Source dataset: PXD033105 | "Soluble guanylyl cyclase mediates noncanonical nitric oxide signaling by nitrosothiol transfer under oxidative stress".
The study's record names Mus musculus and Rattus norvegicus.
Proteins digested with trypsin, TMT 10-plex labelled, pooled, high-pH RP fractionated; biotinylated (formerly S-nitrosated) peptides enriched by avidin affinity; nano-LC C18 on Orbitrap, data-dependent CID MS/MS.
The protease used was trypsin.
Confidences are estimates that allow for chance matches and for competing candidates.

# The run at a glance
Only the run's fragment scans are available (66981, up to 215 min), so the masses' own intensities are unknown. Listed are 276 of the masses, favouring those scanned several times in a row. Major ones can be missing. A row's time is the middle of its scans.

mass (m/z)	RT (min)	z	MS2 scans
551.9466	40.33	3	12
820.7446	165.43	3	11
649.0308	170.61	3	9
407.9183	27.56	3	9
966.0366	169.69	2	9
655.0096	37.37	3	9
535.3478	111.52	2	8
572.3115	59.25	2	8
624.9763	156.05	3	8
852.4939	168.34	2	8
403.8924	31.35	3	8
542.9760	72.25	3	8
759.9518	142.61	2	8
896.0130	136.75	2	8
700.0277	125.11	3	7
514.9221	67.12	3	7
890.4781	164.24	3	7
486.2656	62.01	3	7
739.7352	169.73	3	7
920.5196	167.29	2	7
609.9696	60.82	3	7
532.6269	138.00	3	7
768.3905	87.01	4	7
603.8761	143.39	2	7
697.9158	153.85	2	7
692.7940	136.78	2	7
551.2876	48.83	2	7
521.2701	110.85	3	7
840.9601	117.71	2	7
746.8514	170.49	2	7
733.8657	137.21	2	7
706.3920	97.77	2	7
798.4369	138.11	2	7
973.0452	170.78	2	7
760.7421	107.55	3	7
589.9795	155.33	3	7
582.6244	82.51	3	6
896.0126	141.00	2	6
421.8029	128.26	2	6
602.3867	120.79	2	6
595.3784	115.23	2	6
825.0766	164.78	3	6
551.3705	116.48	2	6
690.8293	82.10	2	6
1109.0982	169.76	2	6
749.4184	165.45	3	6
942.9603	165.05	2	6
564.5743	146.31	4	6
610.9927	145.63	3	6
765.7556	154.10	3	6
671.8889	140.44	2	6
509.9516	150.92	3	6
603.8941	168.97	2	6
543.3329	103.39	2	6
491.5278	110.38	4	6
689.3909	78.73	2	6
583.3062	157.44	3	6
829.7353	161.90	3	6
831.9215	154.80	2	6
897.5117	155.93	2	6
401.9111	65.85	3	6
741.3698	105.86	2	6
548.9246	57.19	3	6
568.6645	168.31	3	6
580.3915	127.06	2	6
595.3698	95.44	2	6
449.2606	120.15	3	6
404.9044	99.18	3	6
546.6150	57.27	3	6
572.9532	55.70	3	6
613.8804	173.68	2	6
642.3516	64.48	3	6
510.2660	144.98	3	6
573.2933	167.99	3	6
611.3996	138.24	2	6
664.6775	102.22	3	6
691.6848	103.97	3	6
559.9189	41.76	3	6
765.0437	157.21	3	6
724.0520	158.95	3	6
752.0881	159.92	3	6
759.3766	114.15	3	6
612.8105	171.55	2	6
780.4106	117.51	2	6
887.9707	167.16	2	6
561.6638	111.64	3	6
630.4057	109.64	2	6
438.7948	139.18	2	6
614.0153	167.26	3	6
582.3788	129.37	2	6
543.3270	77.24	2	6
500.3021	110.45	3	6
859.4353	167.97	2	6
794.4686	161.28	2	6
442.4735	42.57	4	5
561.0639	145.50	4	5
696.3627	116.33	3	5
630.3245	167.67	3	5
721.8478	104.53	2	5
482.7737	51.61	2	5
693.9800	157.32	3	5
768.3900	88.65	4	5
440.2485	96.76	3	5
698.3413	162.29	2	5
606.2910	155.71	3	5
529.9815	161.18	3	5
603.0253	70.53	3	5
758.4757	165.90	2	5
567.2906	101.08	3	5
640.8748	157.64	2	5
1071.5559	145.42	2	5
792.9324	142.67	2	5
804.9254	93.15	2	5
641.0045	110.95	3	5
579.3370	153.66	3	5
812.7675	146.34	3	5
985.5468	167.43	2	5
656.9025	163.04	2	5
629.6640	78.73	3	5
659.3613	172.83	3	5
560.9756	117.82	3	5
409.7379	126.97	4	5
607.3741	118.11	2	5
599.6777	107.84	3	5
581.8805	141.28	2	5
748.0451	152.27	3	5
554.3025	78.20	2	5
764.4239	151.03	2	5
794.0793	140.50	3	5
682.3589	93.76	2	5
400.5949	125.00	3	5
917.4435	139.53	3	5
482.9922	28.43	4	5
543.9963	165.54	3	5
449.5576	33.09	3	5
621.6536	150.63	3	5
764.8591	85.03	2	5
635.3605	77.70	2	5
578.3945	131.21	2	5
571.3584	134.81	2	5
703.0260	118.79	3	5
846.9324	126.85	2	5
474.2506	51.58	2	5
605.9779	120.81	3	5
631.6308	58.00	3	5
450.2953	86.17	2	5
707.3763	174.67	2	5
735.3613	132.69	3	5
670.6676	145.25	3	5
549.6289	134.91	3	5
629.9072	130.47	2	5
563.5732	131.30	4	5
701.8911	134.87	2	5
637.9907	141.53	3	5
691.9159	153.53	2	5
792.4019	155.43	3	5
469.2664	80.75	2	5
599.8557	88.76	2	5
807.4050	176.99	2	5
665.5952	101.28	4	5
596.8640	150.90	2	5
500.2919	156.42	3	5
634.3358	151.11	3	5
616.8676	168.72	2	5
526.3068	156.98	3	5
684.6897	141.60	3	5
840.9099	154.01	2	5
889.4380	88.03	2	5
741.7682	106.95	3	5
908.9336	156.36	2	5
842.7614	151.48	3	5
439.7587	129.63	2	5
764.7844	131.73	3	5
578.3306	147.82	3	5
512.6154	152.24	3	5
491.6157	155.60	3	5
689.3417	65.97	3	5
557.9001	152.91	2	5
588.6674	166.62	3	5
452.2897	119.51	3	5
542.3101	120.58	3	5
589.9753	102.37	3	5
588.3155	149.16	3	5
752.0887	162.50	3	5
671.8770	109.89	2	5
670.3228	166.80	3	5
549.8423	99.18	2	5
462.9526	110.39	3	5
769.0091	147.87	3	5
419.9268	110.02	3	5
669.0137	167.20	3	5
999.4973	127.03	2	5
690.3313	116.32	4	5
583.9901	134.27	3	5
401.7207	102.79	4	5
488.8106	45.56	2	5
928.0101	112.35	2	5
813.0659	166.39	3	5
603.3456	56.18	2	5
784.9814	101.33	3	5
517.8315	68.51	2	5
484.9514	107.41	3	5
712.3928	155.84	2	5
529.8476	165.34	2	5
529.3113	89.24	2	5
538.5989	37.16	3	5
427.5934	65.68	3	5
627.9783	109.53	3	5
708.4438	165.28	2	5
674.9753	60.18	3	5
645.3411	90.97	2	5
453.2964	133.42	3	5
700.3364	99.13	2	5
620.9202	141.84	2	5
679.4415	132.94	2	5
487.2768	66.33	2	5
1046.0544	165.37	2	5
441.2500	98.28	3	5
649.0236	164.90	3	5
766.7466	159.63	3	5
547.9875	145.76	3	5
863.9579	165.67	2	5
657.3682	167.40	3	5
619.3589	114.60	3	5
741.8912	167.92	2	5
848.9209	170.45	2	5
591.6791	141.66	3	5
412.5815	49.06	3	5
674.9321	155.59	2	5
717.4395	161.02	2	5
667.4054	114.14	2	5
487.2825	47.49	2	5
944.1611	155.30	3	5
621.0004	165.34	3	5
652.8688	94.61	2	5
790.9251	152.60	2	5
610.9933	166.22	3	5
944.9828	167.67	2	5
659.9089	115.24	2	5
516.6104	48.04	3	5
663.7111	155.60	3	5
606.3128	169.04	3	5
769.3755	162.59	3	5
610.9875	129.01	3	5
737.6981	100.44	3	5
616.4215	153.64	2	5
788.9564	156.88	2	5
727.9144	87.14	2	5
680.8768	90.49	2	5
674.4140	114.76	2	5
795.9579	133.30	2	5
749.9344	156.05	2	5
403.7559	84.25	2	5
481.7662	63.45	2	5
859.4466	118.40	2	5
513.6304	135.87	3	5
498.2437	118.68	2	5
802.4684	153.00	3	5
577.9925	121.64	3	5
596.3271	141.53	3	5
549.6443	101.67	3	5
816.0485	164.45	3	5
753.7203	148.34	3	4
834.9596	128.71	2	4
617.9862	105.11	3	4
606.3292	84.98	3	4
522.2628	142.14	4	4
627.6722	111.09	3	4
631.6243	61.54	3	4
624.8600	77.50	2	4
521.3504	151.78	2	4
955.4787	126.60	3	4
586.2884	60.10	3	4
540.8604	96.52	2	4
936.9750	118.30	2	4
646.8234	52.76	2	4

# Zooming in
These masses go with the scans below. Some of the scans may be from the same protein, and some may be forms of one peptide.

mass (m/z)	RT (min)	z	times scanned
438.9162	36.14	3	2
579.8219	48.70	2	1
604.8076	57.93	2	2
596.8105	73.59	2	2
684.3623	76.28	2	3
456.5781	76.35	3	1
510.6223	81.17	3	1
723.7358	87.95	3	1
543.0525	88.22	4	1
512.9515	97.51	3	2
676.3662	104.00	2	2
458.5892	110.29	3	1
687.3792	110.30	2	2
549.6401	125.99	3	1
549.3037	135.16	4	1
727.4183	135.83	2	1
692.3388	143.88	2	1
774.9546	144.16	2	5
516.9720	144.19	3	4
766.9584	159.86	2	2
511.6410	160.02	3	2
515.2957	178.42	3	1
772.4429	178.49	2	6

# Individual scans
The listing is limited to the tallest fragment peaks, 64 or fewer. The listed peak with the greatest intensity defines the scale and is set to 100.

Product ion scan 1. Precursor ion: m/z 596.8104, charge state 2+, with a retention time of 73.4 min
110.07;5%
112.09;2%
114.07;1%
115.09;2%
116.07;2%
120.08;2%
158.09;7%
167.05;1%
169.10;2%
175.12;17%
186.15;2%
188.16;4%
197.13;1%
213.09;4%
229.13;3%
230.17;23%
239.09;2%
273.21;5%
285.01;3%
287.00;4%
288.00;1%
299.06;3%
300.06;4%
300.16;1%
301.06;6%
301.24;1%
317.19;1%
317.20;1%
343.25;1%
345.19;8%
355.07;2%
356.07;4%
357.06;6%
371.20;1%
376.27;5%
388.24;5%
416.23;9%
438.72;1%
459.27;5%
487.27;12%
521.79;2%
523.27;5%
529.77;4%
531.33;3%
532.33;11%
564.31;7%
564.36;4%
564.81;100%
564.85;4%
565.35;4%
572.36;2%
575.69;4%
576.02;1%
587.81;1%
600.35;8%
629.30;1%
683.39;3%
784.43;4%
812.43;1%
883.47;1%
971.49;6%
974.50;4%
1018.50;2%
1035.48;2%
Explained peaks: {"175.12": "y1 +R", "317.19": "y3 +AA", "345.19": "b1 +[TMT6plex]-D", "416.23": "b2 +A", "487.27": "b3 +A", "600.35": "b4 +L", "1018.50": "b8", "158.09": "y1-NH3", "229.13": "y2-NH3", "300.16": "y3-NH3", "784.43": "y8-CH4SO", "683.39": "b5-CH4SO", "812.43": "b6-CH4SO", "883.47": "b7-CH4SO", "317.20": "a1", "388.24": "a2", "459.27": "a3", "572.36": "a4", "564.81": "parent-CH4SO++", "587.81": "parent-H2O++", "112.09": "imm. R-NH3", "230.17": "tag ion"}
Best match: [TMT6plex]-DAALM[Oxidation]EAAR - 99%

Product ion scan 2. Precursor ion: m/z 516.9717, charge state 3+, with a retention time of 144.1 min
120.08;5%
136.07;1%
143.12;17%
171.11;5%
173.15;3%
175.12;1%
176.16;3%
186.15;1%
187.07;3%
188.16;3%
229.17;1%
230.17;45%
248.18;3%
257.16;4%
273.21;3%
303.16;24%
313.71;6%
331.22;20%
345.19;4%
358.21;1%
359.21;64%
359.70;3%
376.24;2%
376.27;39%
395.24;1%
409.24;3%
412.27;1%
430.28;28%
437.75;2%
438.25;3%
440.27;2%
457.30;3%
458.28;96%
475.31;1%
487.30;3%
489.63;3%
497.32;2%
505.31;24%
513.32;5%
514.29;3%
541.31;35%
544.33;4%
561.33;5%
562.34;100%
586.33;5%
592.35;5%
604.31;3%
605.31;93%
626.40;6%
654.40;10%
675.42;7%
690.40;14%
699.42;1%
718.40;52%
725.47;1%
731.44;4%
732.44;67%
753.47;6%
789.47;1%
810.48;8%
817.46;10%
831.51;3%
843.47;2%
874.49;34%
Explained peaks: {"376.27": "y1 +K[TMT6plex]", "505.31": "y2 +E", "562.34": "y3 +G", "675.42": "y4 +I", "732.44": "y5 +G", "831.51": "y6 +V", "359.21": "b1 +[TMT6plex]-E", "458.28": "b2 +V", "605.31": "b3 +M[Oxidation]", "718.40": "b4 +I", "817.46": "b5 +V", "874.49": "b6 +G", "487.30": "y2-H2O", "544.33": "y3-H2O", "440.27": "b2-H2O", "541.31": "b3-CH4SO", "654.40": "b4-CH4SO", "753.47": "b5-CH4SO", "810.48": "b6-CH4SO", "331.22": "a1", "430.28": "a2", "690.40": "a4", "789.47": "a5", "143.12": "GI-CO internal", "171.11": "GI internal", "187.07": "GE internal", "230.17": "tag ion"}
Best match: [TMT6plex]-EVM[Oxidation]IVGIGEK[TMT6plex] - 99%

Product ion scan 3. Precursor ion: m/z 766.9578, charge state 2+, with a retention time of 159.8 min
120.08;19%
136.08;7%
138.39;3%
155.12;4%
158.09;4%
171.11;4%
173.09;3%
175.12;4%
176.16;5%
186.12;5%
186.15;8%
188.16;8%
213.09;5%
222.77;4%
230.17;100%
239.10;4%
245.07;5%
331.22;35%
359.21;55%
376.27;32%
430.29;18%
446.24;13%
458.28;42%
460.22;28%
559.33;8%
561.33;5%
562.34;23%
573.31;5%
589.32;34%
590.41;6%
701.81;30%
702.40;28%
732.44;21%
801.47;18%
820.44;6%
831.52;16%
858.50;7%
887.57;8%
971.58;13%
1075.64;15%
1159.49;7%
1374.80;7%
Against scan 2, the neutral mass is about 15.99 Da lighter. Recurring here: that scan's b1, b2, y1, y3, y5 and y6. Moved by the same mass: scan 2's b3 to 589.32, b4 to 702.40, b5 to 801.47, b6 to 858.50.
Explained peaks: {"376.27": "y1 +K[TMT6plex]", "562.34": "y3 +GE", "732.44": "y5 +GI", "831.52": "y6 +V", "1075.64": "y8 +MI", "359.21": "b1 +[TMT6plex]-E", "458.28": "b2 +V", "589.32": "b3 +M", "702.40": "b4 +I", "801.47": "b5 +V", "858.50": "b6 +G", "971.58": "b7 +I", "331.22": "a1", "430.29": "a2", "561.33": "a3", "171.11": "GI internal", "230.17": "tag ion"}
Best match: [TMT6plex]-EVMIVGIGEK[TMT6plex] - 99%

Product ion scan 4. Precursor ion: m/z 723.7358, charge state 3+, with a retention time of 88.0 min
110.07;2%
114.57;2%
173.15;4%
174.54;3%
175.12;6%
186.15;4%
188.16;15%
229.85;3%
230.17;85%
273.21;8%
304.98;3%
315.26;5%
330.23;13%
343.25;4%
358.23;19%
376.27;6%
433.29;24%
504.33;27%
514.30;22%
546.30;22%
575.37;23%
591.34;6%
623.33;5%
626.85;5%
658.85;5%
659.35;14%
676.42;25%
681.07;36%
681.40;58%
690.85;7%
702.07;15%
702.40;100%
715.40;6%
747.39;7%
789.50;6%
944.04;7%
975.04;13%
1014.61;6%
Explained peaks: {"376.27": "y1 +K[TMT6plex]", "433.29": "y2 +G", "504.33": "y3 +A", "575.37": "y4 +A", "676.42": "y5 +T", "789.50": "y6 +L", "358.23": "b1 +[TMT6plex]-Q", "546.30": "b5++", "690.85": "b8++ +M[Oxidation]AA", "747.39": "b9++ +L", "1014.61": "y9-CH4SO", "330.23": "a1", "702.40": "parent-CH4SO+++", "230.17": "tag ion"}
Best match: [TMT6plex]-QM[Oxidation]K[TMT6plex]NDM[Oxidation]AALTAAGK[TMT6plex] - 99%

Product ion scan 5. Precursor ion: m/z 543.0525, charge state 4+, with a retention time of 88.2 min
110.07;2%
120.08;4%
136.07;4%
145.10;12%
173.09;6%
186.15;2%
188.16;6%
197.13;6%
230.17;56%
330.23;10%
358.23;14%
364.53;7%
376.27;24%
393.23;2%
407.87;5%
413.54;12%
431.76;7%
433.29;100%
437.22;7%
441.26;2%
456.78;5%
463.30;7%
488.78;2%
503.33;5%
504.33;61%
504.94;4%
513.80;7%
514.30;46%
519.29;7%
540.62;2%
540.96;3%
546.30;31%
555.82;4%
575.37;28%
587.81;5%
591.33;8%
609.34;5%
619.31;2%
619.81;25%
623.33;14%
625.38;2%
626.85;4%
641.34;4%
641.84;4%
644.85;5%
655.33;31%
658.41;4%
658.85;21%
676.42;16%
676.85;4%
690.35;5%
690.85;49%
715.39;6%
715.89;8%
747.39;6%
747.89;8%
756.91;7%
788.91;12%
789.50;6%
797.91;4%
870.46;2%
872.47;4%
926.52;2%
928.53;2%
Same neutral mass as scan 4, at another charge and at about the same time. The peaks in common include that scan's b8++, b9++, y1, y2, y3, y4, y5 and y6.
Explained peaks: {"376.27": "y1 +K[TMT6plex]", "433.29": "y2 +G", "504.33": "y3 +A", "575.37": "y4 +A", "676.42": "y5 +T", "789.50": "y6 +L", "358.23": "b1 +[TMT6plex]-Q", "431.76": "b3++ +M[Oxidation]K[TMT6plex]", "488.78": "b4++ +N", "546.30": "b5++ +D", "619.81": "b6++ +M[Oxidation]", "655.33": "b7++ +A", "690.85": "b8++ +A", "747.39": "b9++ +L", "797.91": "b10++ +T", "658.41": "y5-H2O", "441.26": "b2-CH4SO", "788.91": "b10-H2O++", "330.23": "a1", "145.10": "TA-CO internal", "173.09": "TA internal", "230.17": "tag ion", "747.89": "b9++ iso1"}
Best match: [TMT6plex]-QM[Oxidation]K[TMT6plex]NDM[Oxidation]AALTAAGK[TMT6plex] - 99%

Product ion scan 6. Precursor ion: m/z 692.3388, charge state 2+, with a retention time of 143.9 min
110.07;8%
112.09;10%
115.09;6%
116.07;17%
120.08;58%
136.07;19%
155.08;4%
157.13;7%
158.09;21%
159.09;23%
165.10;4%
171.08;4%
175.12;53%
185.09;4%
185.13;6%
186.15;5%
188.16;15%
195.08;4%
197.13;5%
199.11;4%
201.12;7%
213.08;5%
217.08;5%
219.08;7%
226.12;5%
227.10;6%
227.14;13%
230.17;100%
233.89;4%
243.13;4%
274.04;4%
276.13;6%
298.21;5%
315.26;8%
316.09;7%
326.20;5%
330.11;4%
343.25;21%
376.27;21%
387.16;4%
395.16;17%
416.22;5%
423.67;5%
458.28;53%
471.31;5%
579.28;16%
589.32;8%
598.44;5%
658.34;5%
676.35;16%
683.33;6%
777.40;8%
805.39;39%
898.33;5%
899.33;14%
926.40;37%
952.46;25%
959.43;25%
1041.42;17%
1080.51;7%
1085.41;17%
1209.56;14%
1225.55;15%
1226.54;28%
Explained peaks: {"175.12": "y1 +R", "579.28": "y4 +FQE", "926.40": "y7 +MSE", "1041.42": "y8 +D", "343.25": "b1 +[TMT6plex]-L", "458.28": "b2 +D", "589.32": "b3 +M", "676.35": "b4 +S", "805.39": "b5 +E", "952.46": "b6 +F", "1080.51": "b7 +Q", "1209.56": "b8 +E", "158.09": "y1-NH3", "658.34": "b4-H2O", "315.26": "a1", "777.40": "a5", "683.33": "parent-H2O++", "217.08": "SE internal", "219.08": "MS internal", "276.13": "FQ internal", "112.09": "imm. R-NH3", "120.08": "imm. F", "230.17": "tag ion"}
Best match: [TMT6plex]-LDMSEFQER - 99%

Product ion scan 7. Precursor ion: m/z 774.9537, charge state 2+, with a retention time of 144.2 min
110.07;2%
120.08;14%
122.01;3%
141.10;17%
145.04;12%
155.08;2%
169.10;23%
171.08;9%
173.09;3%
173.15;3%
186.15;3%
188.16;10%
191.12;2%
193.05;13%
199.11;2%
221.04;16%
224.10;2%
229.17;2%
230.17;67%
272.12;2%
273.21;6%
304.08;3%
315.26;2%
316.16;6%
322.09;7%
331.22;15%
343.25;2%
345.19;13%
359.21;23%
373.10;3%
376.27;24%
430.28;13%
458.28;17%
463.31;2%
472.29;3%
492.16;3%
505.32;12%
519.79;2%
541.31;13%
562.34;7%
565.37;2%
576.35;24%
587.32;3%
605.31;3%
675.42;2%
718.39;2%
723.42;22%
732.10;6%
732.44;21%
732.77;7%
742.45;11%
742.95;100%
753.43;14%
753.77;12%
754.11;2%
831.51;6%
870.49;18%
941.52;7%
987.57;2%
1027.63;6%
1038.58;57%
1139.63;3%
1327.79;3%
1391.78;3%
Same neutral mass as scan 2, at another charge and at about the same time. Recurring here: scan 2's b3, b4, y1, y2, y3, y4, y5 and y6.
Explained peaks: {"376.27": "y1 +K[TMT6plex]", "505.32": "y2 +E", "562.34": "y3 +G", "675.42": "y4 +I", "732.44": "y5 +G", "831.51": "y6 +V", "359.21": "b1 +[TMT6plex]-E", "458.28": "b2 +V", "605.31": "b3 +M[Oxidation]", "718.39": "b4 +I", "987.57": "b7 +VGI", "1027.63": "y8-CH4SO", "541.31": "b3-CH4SO", "331.22": "a1", "430.28": "a2", "742.95": "parent-CH4SO++", "230.17": "tag ion"}
Best match: [TMT6plex]-EVM[Oxidation]IVGIGEK[TMT6plex] - 99%

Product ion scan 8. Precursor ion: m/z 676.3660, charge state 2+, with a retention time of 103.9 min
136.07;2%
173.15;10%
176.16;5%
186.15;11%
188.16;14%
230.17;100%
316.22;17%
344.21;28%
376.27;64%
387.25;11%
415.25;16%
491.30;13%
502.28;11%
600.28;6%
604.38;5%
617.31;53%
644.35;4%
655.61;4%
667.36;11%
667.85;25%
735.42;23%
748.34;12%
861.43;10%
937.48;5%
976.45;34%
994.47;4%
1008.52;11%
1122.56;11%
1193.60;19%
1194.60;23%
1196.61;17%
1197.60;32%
Explained peaks: {"376.27": "y1 +K[TMT6plex]", "491.30": "y2 +D", "604.38": "y3 +I", "735.42": "y4 +M", "937.48": "y6 +SD", "1008.52": "y7 +A", "344.21": "b1 +[TMT6plex]-N", "415.25": "b2 +A", "502.28": "b3 +S", "617.31": "b4 +D", "748.34": "b5 +M", "861.43": "b6 +I", "976.45": "b7 +D", "600.28": "b4-NH3", "316.22": "a1", "387.25": "a2", "667.36": "parent-H2O++", "667.85": "parent-NH3++", "230.17": "tag ion"}
Best match: [TMT6plex]-NASDMIDK[TMT6plex] - 99%

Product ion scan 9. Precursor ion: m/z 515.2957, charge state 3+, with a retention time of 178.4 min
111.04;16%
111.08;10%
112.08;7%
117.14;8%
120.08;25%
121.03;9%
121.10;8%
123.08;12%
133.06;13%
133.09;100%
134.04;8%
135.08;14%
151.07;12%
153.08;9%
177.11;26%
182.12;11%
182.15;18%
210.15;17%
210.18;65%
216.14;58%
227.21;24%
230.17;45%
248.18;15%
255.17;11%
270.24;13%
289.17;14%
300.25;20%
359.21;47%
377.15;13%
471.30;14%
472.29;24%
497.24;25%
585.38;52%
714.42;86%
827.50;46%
Explained peaks: {"134.04": "y1 +D", "359.21": "b1 +[TMT6plex]-E", "472.29": "b2 +L", "585.38": "b3 +I", "714.42": "b4 +E", "827.50": "b5 +I", "230.17": "tag ion"}
Best match: [TMT6plex]-ELIEIISGAAALD - 99%

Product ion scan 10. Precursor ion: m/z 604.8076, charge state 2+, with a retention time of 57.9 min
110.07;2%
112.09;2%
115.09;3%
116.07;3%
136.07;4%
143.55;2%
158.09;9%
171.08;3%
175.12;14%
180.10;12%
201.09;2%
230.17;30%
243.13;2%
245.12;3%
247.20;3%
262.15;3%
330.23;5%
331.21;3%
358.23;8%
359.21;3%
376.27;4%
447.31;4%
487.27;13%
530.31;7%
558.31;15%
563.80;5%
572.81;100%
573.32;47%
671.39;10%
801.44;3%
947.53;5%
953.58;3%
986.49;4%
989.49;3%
Explained peaks: {"175.12": "y1 +R", "262.15": "y2 +S", "358.23": "b1 +[TMT6plex]-Q", "487.27": "b2 +E", "558.31": "b3 +A", "671.39": "b4 +L", "158.09": "y1-NH3", "245.12": "y2-NH3", "330.23": "a1", "530.31": "a3", "572.81": "parent-CH4SO++", "112.09": "imm. R-NH3", "230.17": "tag ion"}
Best match: [TMT6plex]-QEALEM[Oxidation]SR - 99%

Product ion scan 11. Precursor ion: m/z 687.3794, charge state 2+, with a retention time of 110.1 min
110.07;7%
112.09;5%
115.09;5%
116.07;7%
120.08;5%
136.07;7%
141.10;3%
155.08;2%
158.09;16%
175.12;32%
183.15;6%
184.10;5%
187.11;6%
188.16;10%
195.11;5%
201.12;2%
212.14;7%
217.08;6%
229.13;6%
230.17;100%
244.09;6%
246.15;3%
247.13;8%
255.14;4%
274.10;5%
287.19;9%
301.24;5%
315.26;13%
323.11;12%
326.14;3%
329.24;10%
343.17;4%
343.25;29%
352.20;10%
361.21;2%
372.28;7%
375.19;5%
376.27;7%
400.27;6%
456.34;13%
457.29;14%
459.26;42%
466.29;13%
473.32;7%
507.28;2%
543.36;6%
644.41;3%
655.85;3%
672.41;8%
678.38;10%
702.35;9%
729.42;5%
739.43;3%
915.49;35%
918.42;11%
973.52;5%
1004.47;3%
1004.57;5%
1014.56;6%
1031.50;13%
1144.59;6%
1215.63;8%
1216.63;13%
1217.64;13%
Explained peaks: {"175.12": "y1 +R", "246.15": "y2 +A", "459.26": "y4 +VN", "702.35": "y7 +GAD", "918.42": "y9 +SE", "1031.50": "y10 +L", "343.25": "b1 +[TMT6plex]-L", "456.34": "b2 +L", "543.36": "b3 +S", "672.41": "b4 +E", "729.42": "b5 +G", "915.49": "b7 +AD", "1014.56": "b8 +V", "158.09": "y1-NH3", "229.13": "y2-NH3", "343.17": "y3-NH3", "315.26": "a1", "644.41": "a4", "678.38": "parent-H2O++", "201.12": "LS internal", "217.08": "SE internal", "244.09": "GAD internal", "274.10": "SEG internal", "112.09": "imm. R-NH3", "230.17": "tag ion"}
Best match: [TMT6plex]-LLSEGADVNAR - 99%

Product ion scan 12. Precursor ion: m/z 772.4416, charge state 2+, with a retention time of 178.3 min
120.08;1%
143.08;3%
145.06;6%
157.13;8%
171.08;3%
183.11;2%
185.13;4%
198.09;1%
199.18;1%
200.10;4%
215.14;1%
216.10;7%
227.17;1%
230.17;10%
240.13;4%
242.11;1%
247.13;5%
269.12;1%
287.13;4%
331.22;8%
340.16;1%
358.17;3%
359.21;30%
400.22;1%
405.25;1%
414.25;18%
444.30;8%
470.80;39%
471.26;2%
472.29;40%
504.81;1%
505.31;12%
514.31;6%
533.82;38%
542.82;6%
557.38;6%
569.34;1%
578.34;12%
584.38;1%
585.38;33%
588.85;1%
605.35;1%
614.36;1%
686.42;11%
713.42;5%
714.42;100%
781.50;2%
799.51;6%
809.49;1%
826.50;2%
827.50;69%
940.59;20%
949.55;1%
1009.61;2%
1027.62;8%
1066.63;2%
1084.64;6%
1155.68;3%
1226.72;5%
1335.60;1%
The same neutral mass as scan 9, at another charge and at about the same time. The peaks in common include that scan's b1, b2, b3, b4 and b5.
Explained peaks: {"247.13": "y2 +LD", "359.21": "b1 +[TMT6plex]-E", "472.29": "b2 +L", "585.38": "b3 +I", "714.42": "b4 +E", "827.50": "b5 +I", "940.59": "b6 +I", "1027.62": "b7 +S", "1084.64": "b8 +G", "1155.68": "b9 +A", "1226.72": "b10 +A", "809.49": "b5-H2O", "1009.61": "b7-H2O", "1066.63": "b8-H2O", "331.22": "a1", "444.30": "a2", "557.38": "a3", "686.42": "a4", "799.51": "a5", "143.08": "AA internal", "145.06": "SG internal", "157.13": "AL-CO internal", "185.13": "AL internal", "198.09": "SGA-H2O internal", "199.18": "LI-CO internal", "200.10": "GAA internal", "216.10": "SGA internal", "227.17": "LI internal", "287.13": "SGAA internal", "230.17": "tag ion"}
Best match: [TMT6plex]-ELIEIISGAAALD - 99%

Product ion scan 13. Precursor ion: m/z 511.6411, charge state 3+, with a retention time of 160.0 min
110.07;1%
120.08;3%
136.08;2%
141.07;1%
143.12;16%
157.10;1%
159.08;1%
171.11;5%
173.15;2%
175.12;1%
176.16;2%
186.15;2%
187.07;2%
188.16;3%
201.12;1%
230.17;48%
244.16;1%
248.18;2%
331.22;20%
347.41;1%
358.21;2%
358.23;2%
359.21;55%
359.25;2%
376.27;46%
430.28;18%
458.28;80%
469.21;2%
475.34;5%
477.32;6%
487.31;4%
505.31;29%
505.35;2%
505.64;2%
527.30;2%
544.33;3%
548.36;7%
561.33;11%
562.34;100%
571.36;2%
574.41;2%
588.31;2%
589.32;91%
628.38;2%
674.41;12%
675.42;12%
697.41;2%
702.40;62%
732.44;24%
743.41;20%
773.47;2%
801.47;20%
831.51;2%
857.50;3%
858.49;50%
Same neutral mass as scan 3, at another charge and at about the same time. Recurring here: scan 3's b3, b4, b5, b6, y1, y3, y5 and y6.
Explained peaks: {"376.27": "y1 +K[TMT6plex]", "505.31": "y2 +E", "562.34": "y3 +G", "675.42": "y4 +I", "732.44": "y5 +G", "831.51": "y6 +V", "359.21": "b1 +[TMT6plex]-E", "458.28": "b2 +V", "589.32": "b3 +M", "702.40": "b4 +I", "801.47": "b5 +V", "858.49": "b6 +G", "359.25": "y1-NH3", "487.31": "y2-H2O", "244.16": "y2-H2O++", "544.33": "y3-H2O", "331.22": "a1", "430.28": "a2", "561.33": "a3", "674.41": "a4", "773.47": "a5", "505.64": "parent-H2O+++", "143.12": "GI-CO internal", "157.10": "VG internal", "159.08": "GE-CO internal", "171.11": "GI internal", "187.07": "GE internal", "230.17": "tag ion"}
Best match: [TMT6plex]-EVMIVGIGEK[TMT6plex] - 99%

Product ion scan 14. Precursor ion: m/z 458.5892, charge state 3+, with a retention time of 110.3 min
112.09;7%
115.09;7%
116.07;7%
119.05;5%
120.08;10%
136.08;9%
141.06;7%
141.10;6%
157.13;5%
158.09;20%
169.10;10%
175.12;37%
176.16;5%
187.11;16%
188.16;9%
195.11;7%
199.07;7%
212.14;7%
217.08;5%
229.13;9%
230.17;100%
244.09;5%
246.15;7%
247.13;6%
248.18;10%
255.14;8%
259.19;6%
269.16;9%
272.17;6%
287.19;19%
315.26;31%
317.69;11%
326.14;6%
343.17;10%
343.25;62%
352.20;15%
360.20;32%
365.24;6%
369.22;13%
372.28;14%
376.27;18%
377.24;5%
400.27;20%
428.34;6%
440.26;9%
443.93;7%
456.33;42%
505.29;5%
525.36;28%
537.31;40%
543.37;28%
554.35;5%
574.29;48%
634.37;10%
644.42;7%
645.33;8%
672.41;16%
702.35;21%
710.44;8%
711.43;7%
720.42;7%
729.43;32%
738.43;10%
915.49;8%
The same neutral mass as scan 11, in a different charge state and at about the same time. The peaks in common include that scan's b2, b3, b4, b5, b7, y1, y2 and y7.
Explained peaks: {"175.12": "y1 +R", "246.15": "y2 +A", "360.20": "y3 +N", "574.29": "y5 +DV", "645.33": "y6 +A", "702.35": "y7 +G", "343.25": "b1 +[TMT6plex]-L", "456.33": "b2 +L", "543.37": "b3 +S", "672.41": "b4 +E", "729.43": "b5 +G", "915.49": "b7 +AD", "158.09": "y1-NH3", "229.13": "y2-NH3", "343.17": "y3-NH3", "525.36": "b3-H2O", "315.26": "a1", "428.34": "a2", "644.42": "a4", "199.07": "SE-H2O internal", "217.08": "SE internal", "244.09": "GAD internal", "112.09": "imm. R-NH3", "230.17": "tag ion"}
Best match: [TMT6plex]-LLSEGADVNAR - 99%

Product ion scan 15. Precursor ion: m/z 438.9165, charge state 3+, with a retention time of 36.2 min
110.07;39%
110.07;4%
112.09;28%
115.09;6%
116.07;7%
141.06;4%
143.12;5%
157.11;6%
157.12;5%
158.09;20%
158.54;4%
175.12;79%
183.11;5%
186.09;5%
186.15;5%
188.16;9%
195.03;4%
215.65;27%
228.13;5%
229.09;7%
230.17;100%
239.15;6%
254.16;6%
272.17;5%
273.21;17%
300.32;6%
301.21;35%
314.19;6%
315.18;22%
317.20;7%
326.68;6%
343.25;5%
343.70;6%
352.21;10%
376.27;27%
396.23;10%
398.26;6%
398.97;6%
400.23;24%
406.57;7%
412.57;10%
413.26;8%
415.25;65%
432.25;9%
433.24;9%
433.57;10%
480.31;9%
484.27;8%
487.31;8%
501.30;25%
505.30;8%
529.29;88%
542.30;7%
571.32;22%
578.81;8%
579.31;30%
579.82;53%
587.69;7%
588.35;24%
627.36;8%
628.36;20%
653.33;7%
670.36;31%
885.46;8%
Explained peaks: {"175.12": "y1 +R", "215.65": "y3++ +VR", "301.21": "b1 +[TMT6plex]-A", "415.25": "b2 +N", "529.29": "b3 +N", "628.36": "b4 +V", "885.46": "b6 +QE", "157.11": "y1-H2O", "158.09": "y1-NH3", "314.19": "y2-NH3", "413.26": "y3-NH3", "542.30": "y4-NH3", "670.36": "y5-NH3", "273.21": "a1", "501.30": "a3", "433.24": "parent-NH3+++", "228.13": "VQ internal", "229.09": "NN internal", "112.09": "imm. R-NH3", "230.17": "tag ion", "433.57": "parent-NH3+++ iso1"}
Best match: [TMT6plex]-ANNVQEVRR - 80%; else anything else - 20%

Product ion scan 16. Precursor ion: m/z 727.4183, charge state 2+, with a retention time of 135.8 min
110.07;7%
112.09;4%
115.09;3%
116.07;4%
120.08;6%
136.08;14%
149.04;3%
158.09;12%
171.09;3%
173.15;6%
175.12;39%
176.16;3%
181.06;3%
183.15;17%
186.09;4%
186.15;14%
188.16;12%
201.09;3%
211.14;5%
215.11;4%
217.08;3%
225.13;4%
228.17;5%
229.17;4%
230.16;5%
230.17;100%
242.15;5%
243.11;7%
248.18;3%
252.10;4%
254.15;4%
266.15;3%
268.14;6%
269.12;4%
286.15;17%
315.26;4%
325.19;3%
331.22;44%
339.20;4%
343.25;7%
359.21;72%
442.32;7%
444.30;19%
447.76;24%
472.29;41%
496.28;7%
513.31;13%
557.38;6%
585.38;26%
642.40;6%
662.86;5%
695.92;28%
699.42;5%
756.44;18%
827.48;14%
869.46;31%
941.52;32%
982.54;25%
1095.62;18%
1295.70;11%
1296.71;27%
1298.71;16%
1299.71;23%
Explained peaks: {"175.12": "y1 +R", "513.31": "y4 +PLQ", "869.46": "y9", "982.54": "y10 +L", "1095.62": "y11 +L", "359.21": "b1 +[TMT6plex]-E", "472.29": "b2 +L", "585.38": "b3 +L", "642.40": "b4 +G", "699.42": "b5 +G", "756.44": "b6 +G", "827.48": "b7 +A", "941.52": "b8 +N", "158.09": "y1-NH3", "286.15": "y2-NH3", "496.28": "y4-NH3", "331.22": "a1", "444.30": "a2", "557.38": "a3", "183.15": "PL-CO internal", "186.09": "AN internal", "211.14": "PL internal", "242.15": "LQ internal", "243.11": "GAN internal", "325.19": "NPL internal", "339.20": "PLQ internal", "112.09": "imm. R-NH3", "230.17": "tag ion"}
Best match: [TMT6plex]-ELLGGGANPLQR - 99%

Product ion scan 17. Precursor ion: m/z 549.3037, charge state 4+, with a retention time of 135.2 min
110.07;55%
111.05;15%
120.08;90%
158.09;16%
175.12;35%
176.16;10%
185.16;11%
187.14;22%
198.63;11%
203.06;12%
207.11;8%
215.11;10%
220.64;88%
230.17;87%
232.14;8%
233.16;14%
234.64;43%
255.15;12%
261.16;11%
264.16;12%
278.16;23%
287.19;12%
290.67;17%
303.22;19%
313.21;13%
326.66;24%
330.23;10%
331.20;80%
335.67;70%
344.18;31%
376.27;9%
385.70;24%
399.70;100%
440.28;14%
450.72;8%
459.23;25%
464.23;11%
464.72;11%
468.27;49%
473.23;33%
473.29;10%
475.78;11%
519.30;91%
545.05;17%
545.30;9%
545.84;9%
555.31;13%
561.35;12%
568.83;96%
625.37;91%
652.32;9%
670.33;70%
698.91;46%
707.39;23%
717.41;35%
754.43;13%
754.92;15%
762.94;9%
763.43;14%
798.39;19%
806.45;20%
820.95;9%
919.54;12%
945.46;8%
Explained peaks: {"175.12": "y1 +R", "232.14": "y2 +G", "331.20": "y3 +V", "475.78": "y6++ +FK[TMT6plex]D", "519.30": "y7++ +S", "568.83": "y8++ +V", "625.37": "y9++ +L", "698.91": "y10++ +F", "762.94": "y11++ +Q", "468.27": "b2 +[TMT6plex]-TH", "234.64": "b2++", "555.31": "b3 +S", "278.16": "b3++", "670.33": "b4 +D", "335.67": "b4++", "798.39": "b5 +Q", "399.70": "b5++", "945.46": "b6 +F", "473.23": "b6++", "158.09": "y1-NH3", "215.11": "y2-NH3", "754.43": "y11-NH3++", "652.32": "b4-H2O", "326.66": "b4-H2O++", "464.23": "b6-H2O++", "464.72": "b6-NH3++", "303.22": "a1", "440.28": "a2", "545.05": "parent-NH3++++", "203.06": "SD internal", "233.16": "FL-CO internal", "261.16": "FL internal", "473.29": "K[TMT6plex]D internal", "707.39": "SFK[TMT6plex]D internal", "110.07": "imm. H", "120.08": "imm. F", "230.17": "tag ion", "545.30": "parent-NH3++++ iso1", "754.92": "y11-NH3++ iso1", "763.43": "y11++ iso1"}
Best match: [TMT6plex]-THSDQFLVSFK[TMT6plex]DVGR - 99%

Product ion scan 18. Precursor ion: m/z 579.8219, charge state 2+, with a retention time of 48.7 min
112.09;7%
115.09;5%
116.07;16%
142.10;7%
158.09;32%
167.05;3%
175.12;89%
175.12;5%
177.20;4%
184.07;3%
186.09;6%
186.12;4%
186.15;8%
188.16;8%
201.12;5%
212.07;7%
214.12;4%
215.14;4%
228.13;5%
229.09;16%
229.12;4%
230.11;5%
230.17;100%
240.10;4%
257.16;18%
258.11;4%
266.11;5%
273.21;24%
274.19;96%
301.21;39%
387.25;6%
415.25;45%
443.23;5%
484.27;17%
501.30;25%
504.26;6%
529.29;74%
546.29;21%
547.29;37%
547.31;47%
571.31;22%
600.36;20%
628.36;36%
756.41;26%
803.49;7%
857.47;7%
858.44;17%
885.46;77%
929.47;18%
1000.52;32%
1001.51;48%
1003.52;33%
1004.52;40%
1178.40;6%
Explained peaks: {"175.12": "y1 +R", "274.19": "y2 +V", "858.44": "y7", "301.21": "b1 +[TMT6plex]-A", "415.25": "b2 +N", "529.29": "b3 +N", "628.36": "b4 +V", "756.41": "b5 +Q", "885.46": "b6 +E", "158.09": "y1-NH3", "257.16": "y2-NH3", "273.21": "a1", "387.25": "a2", "501.30": "a3", "600.36": "a4", "857.47": "a6", "571.31": "parent-NH3++", "186.12": "NV-CO internal", "201.12": "EV-CO internal", "214.12": "NV internal", "228.13": "VQ internal", "229.09": "NN internal", "229.12": "EV internal", "230.11": "QE-CO internal", "240.10": "QE-H2O internal", "258.11": "QE internal", "112.09": "imm. R-NH3", "230.17": "tag ion"}
Best match: [TMT6plex]-ANNVQEVR - 99%

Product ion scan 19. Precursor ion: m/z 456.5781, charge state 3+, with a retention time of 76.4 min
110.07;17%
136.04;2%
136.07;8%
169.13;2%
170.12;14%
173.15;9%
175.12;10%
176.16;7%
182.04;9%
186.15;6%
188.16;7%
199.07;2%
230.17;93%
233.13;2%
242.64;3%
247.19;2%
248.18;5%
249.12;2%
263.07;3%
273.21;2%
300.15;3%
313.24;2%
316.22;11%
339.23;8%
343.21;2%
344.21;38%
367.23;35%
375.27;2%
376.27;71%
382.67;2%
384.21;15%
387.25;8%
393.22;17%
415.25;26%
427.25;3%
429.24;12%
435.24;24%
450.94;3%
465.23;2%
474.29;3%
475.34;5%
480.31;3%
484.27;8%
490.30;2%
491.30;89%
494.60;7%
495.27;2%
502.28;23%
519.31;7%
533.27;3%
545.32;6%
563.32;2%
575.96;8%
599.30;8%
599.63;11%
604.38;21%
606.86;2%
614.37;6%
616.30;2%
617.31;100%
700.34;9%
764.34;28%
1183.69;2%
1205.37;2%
Relative to scan 8, this peptide measures about 16.00 Da heavier. Recurring here: scan 8's b1, b2, b3, b4, y1, y2 and y3. Shifted by that mass: scan 8's b5 to 764.34.
Explained peaks: {"376.27": "y1 +K[TMT6plex]", "491.30": "y2 +D", "604.38": "y3 +I", "344.21": "b1 +[TMT6plex]-N", "415.25": "b2 +A", "502.28": "b3 +S", "617.31": "b4 +D", "764.34": "b5 +M[Oxidation]", "484.27": "b3-H2O", "599.30": "b4-H2O", "700.34": "b5-CH4SO", "316.22": "a1", "387.25": "a2", "474.29": "a3", "435.24": "parent-CH4SO+++", "263.07": "DM[Oxidation] internal", "230.17": "tag ion"}
Best match: [TMT6plex]-NASDM[Oxidation]IDK[TMT6plex] - 99%

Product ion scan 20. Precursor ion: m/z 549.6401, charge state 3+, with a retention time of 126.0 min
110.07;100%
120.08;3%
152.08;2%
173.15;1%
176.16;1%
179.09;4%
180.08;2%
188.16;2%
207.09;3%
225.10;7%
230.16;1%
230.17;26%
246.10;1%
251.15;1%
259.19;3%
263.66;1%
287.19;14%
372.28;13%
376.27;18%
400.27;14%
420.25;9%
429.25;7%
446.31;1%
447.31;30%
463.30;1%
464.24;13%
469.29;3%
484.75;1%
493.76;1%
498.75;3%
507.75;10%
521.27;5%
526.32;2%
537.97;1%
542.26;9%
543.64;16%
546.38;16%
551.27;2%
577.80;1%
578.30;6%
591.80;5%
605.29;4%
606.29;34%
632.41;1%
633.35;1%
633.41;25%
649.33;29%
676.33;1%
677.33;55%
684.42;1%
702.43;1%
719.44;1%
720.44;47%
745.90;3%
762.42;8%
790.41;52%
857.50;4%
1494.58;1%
Explained peaks: {"376.27": "y1 +K[TMT6plex]", "447.31": "y2 +A", "546.38": "y3 +V", "633.41": "y4 +S", "720.44": "y5 +S", "857.50": "y6 +H", "429.25": "y6++", "287.19": "b1 +[TMT6plex]-G", "400.27": "b2 +L", "606.29": "b4 +C[Methylthio]G", "677.33": "b5 +A", "790.41": "b6 +I", "464.24": "b7++ +H", "507.75": "b8++ +S", "551.27": "b9++ +S", "702.43": "y5-H2O", "420.25": "y6-H2O++", "498.75": "b8-H2O++", "542.26": "b9-H2O++", "591.80": "b10-H2O++", "259.19": "a1", "372.28": "a2", "521.27": "a3", "578.30": "a4", "649.33": "a5", "762.42": "a6", "543.64": "parent-H2O+++", "207.09": "HS-H2O internal", "225.10": "HS internal", "251.15": "IH internal", "110.07": "imm. H", "230.17": "tag ion"}
Best match: [TMT6plex]-GLC[Methylthio]GAIHSSVAK[TMT6plex] - 99%

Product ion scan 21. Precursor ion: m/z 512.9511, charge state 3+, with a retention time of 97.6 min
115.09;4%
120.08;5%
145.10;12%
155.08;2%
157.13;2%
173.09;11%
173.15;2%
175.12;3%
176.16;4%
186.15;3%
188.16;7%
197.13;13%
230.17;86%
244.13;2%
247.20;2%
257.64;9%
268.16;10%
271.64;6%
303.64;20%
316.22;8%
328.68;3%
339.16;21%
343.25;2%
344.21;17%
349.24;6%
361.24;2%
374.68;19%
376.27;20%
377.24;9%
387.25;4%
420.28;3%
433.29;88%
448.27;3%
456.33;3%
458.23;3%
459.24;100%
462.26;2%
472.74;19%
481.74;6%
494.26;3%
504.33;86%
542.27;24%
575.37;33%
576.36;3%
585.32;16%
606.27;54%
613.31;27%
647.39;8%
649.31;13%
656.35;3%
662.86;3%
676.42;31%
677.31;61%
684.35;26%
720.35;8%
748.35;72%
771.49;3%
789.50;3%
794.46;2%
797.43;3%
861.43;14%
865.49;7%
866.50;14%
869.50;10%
Against scan 5, this peptide measures about 632.35 Da lighter. Shared peaks include scan 5's y1, y2, y3, y4, y5 and y6.
Explained peaks: {"376.27": "y1 +K[TMT6plex]", "433.29": "y2 +G", "504.33": "y3 +A", "575.37": "y4 +A", "676.42": "y5 +T", "789.50": "y6 +L", "344.21": "b1 +[TMT6plex]-N", "459.24": "b2 +D", "606.27": "b3 +M[Oxidation]", "677.31": "b4 +A", "748.35": "b5 +A", "861.43": "b6 +L", "771.49": "y6-H2O", "542.27": "b3-CH4SO", "613.31": "b4-CH4SO", "684.35": "b5-CH4SO", "797.43": "b6-CH4SO", "316.22": "a1", "649.31": "a4", "720.35": "a5", "145.10": "TA-CO internal", "155.08": "TA-H2O internal", "173.09": "TA internal", "244.13": "TAA internal", "230.17": "tag ion"}
Best match: [TMT6plex]-NDM[Oxidation]AALTAAGK[TMT6plex] - 99%

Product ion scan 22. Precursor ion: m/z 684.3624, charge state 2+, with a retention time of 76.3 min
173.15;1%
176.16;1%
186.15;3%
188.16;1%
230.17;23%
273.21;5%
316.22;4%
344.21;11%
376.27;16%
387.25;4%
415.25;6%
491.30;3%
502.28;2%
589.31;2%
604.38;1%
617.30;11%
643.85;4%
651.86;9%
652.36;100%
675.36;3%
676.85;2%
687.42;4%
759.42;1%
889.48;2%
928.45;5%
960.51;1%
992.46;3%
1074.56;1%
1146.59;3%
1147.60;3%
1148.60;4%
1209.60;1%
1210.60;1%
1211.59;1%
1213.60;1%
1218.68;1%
Same neutral mass as scan 19, at another charge and at about the same time. The peaks in common include that scan's b1, b2, b3, b4, y1, y2 and y3.
Explained peaks: {"376.27": "y1 +K[TMT6plex]", "491.30": "y2 +D", "604.38": "y3 +I", "344.21": "b1 +[TMT6plex]-N", "415.25": "b2 +A", "502.28": "b3 +S", "617.30": "b4 +D", "992.46": "b7 +M[Oxidation]ID", "687.42": "y4-CH4SO", "889.48": "y6-CH4SO", "928.45": "b7-CH4SO", "316.22": "a1", "387.25": "a2", "589.31": "a4", "652.36": "parent-CH4SO++", "675.36": "parent-H2O++", "230.17": "tag ion"}
Best match: [TMT6plex]-NASDM[Oxidation]IDK[TMT6plex] - 99%

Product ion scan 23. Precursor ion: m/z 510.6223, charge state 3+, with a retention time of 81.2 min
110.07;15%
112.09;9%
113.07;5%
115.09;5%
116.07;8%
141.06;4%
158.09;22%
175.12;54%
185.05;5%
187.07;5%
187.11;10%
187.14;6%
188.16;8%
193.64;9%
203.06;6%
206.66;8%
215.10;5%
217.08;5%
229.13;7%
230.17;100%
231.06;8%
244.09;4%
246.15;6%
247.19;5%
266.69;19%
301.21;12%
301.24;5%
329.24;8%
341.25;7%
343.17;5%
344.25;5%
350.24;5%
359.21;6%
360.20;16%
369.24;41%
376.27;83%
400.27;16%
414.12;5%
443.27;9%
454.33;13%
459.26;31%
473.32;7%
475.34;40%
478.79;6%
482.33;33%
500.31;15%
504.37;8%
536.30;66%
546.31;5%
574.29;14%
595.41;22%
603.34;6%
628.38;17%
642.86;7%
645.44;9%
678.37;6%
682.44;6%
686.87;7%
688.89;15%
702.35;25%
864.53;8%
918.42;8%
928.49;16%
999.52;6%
Compared with scan 14, this peptide measures about 156.10 Da heavier. Shared peaks include that scan's y1, y2, y3, y5 and y7.
Explained peaks: {"175.12": "y1 +R", "246.15": "y2 +A", "360.20": "y3 +N", "459.26": "y4 +V", "574.29": "y5 +D", "702.35": "y7 +GA", "918.42": "y9 +SE", "193.64": "b1++ +[TMT6plex]-R", "350.24": "b4++ +LLS", "443.27": "b6++ +EG", "478.79": "b7++ +A", "536.30": "b8++ +D", "642.86": "b10++ +VN", "678.37": "b11++ +A", "158.09": "y1-NH3", "229.13": "y2-NH3", "343.17": "y3-NH3", "482.33": "b2-NH3", "595.41": "b3-NH3", "682.44": "b4-NH3", "244.09": "GAD internal", "112.09": "imm. R-NH3", "230.17": "tag ion"}
Best match: [TMT6plex]-RLLSEGADVNAR - 99%

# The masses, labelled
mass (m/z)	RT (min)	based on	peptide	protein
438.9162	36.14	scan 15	[TMT6plex]-ANNVQEVRR (uncertain)	Clpb, if the peptide is right
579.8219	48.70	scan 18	[TMT6plex]-ANNVQEVR	Clpb
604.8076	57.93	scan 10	[TMT6plex]-QEALEM[Oxidation]SR	Clpb
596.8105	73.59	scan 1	[TMT6plex]-DAALM[Oxidation]EAAR	Clpb
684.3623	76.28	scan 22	[TMT6plex]-NASDM[Oxidation]IDK[TMT6plex]	Atp5f1c
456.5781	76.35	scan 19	[TMT6plex]-NASDM[Oxidation]IDK[TMT6plex]	Atp5f1c
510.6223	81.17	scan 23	[TMT6plex]-RLLSEGADVNAR	Clpb
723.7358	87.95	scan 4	[TMT6plex]-QM[Oxidation]K[TMT6plex]NDM[Oxidation]AALTAAGK[TMT6plex]	Atp5f1c
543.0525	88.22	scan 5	[TMT6plex]-QM[Oxidation]K[TMT6plex]NDM[Oxidation]AALTAAGK[TMT6plex]	Atp5f1c
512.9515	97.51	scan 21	[TMT6plex]-NDM[Oxidation]AALTAAGK[TMT6plex]	Atp5f1c
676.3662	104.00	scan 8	[TMT6plex]-NASDMIDK[TMT6plex]	Atp5f1c
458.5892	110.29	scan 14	[TMT6plex]-LLSEGADVNAR	Clpb
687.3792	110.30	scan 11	[TMT6plex]-LLSEGADVNAR	Clpb
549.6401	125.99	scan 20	[TMT6plex]-GLC[Methylthio]GAIHSSVAK[TMT6plex]	Atp5f1c
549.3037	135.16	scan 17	[TMT6plex]-THSDQFLVSFK[TMT6plex]DVGR	Atp5f1c
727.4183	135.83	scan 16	[TMT6plex]-ELLGGGANPLQR	Clpb
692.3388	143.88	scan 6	[TMT6plex]-LDMSEFQER	Clpb
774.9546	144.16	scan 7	[TMT6plex]-EVM[Oxidation]IVGIGEK[TMT6plex]	Atp5f1c
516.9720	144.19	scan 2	[TMT6plex]-EVM[Oxidation]IVGIGEK[TMT6plex]	Atp5f1c
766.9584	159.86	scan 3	[TMT6plex]-EVMIVGIGEK[TMT6plex]	Atp5f1c
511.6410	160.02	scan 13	[TMT6plex]-EVMIVGIGEK[TMT6plex]	Atp5f1c
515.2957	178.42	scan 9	[TMT6plex]-ELIEIISGAAALD	Atp5f1c
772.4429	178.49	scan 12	[TMT6plex]-ELIEIISGAAALD	Atp5f1c

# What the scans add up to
- Scans 1, 6, 10, 11, 14, 16, 18 and 23: 7 peptides of Mitochondrial disaggregase (Clpb, Q9WTT2, Rattus norvegicus). These scans cover residues 135-163, 254-265, 379-387 and 481-488 of its 677 residues. Scan 15 may belong here too.
- Scans 2, 3, 4, 5, 7, 8, 9, 12, 13, 17, 19, 20, 21 and 22: 7 peptides of ATP synthase F(1) complex subunit gamma, mitochondrial (Atp5f1c, P35435, Rattus norvegicus). These scans cover residues 76-111, 119-133, 238-245 and 261-273 of its 273 residues.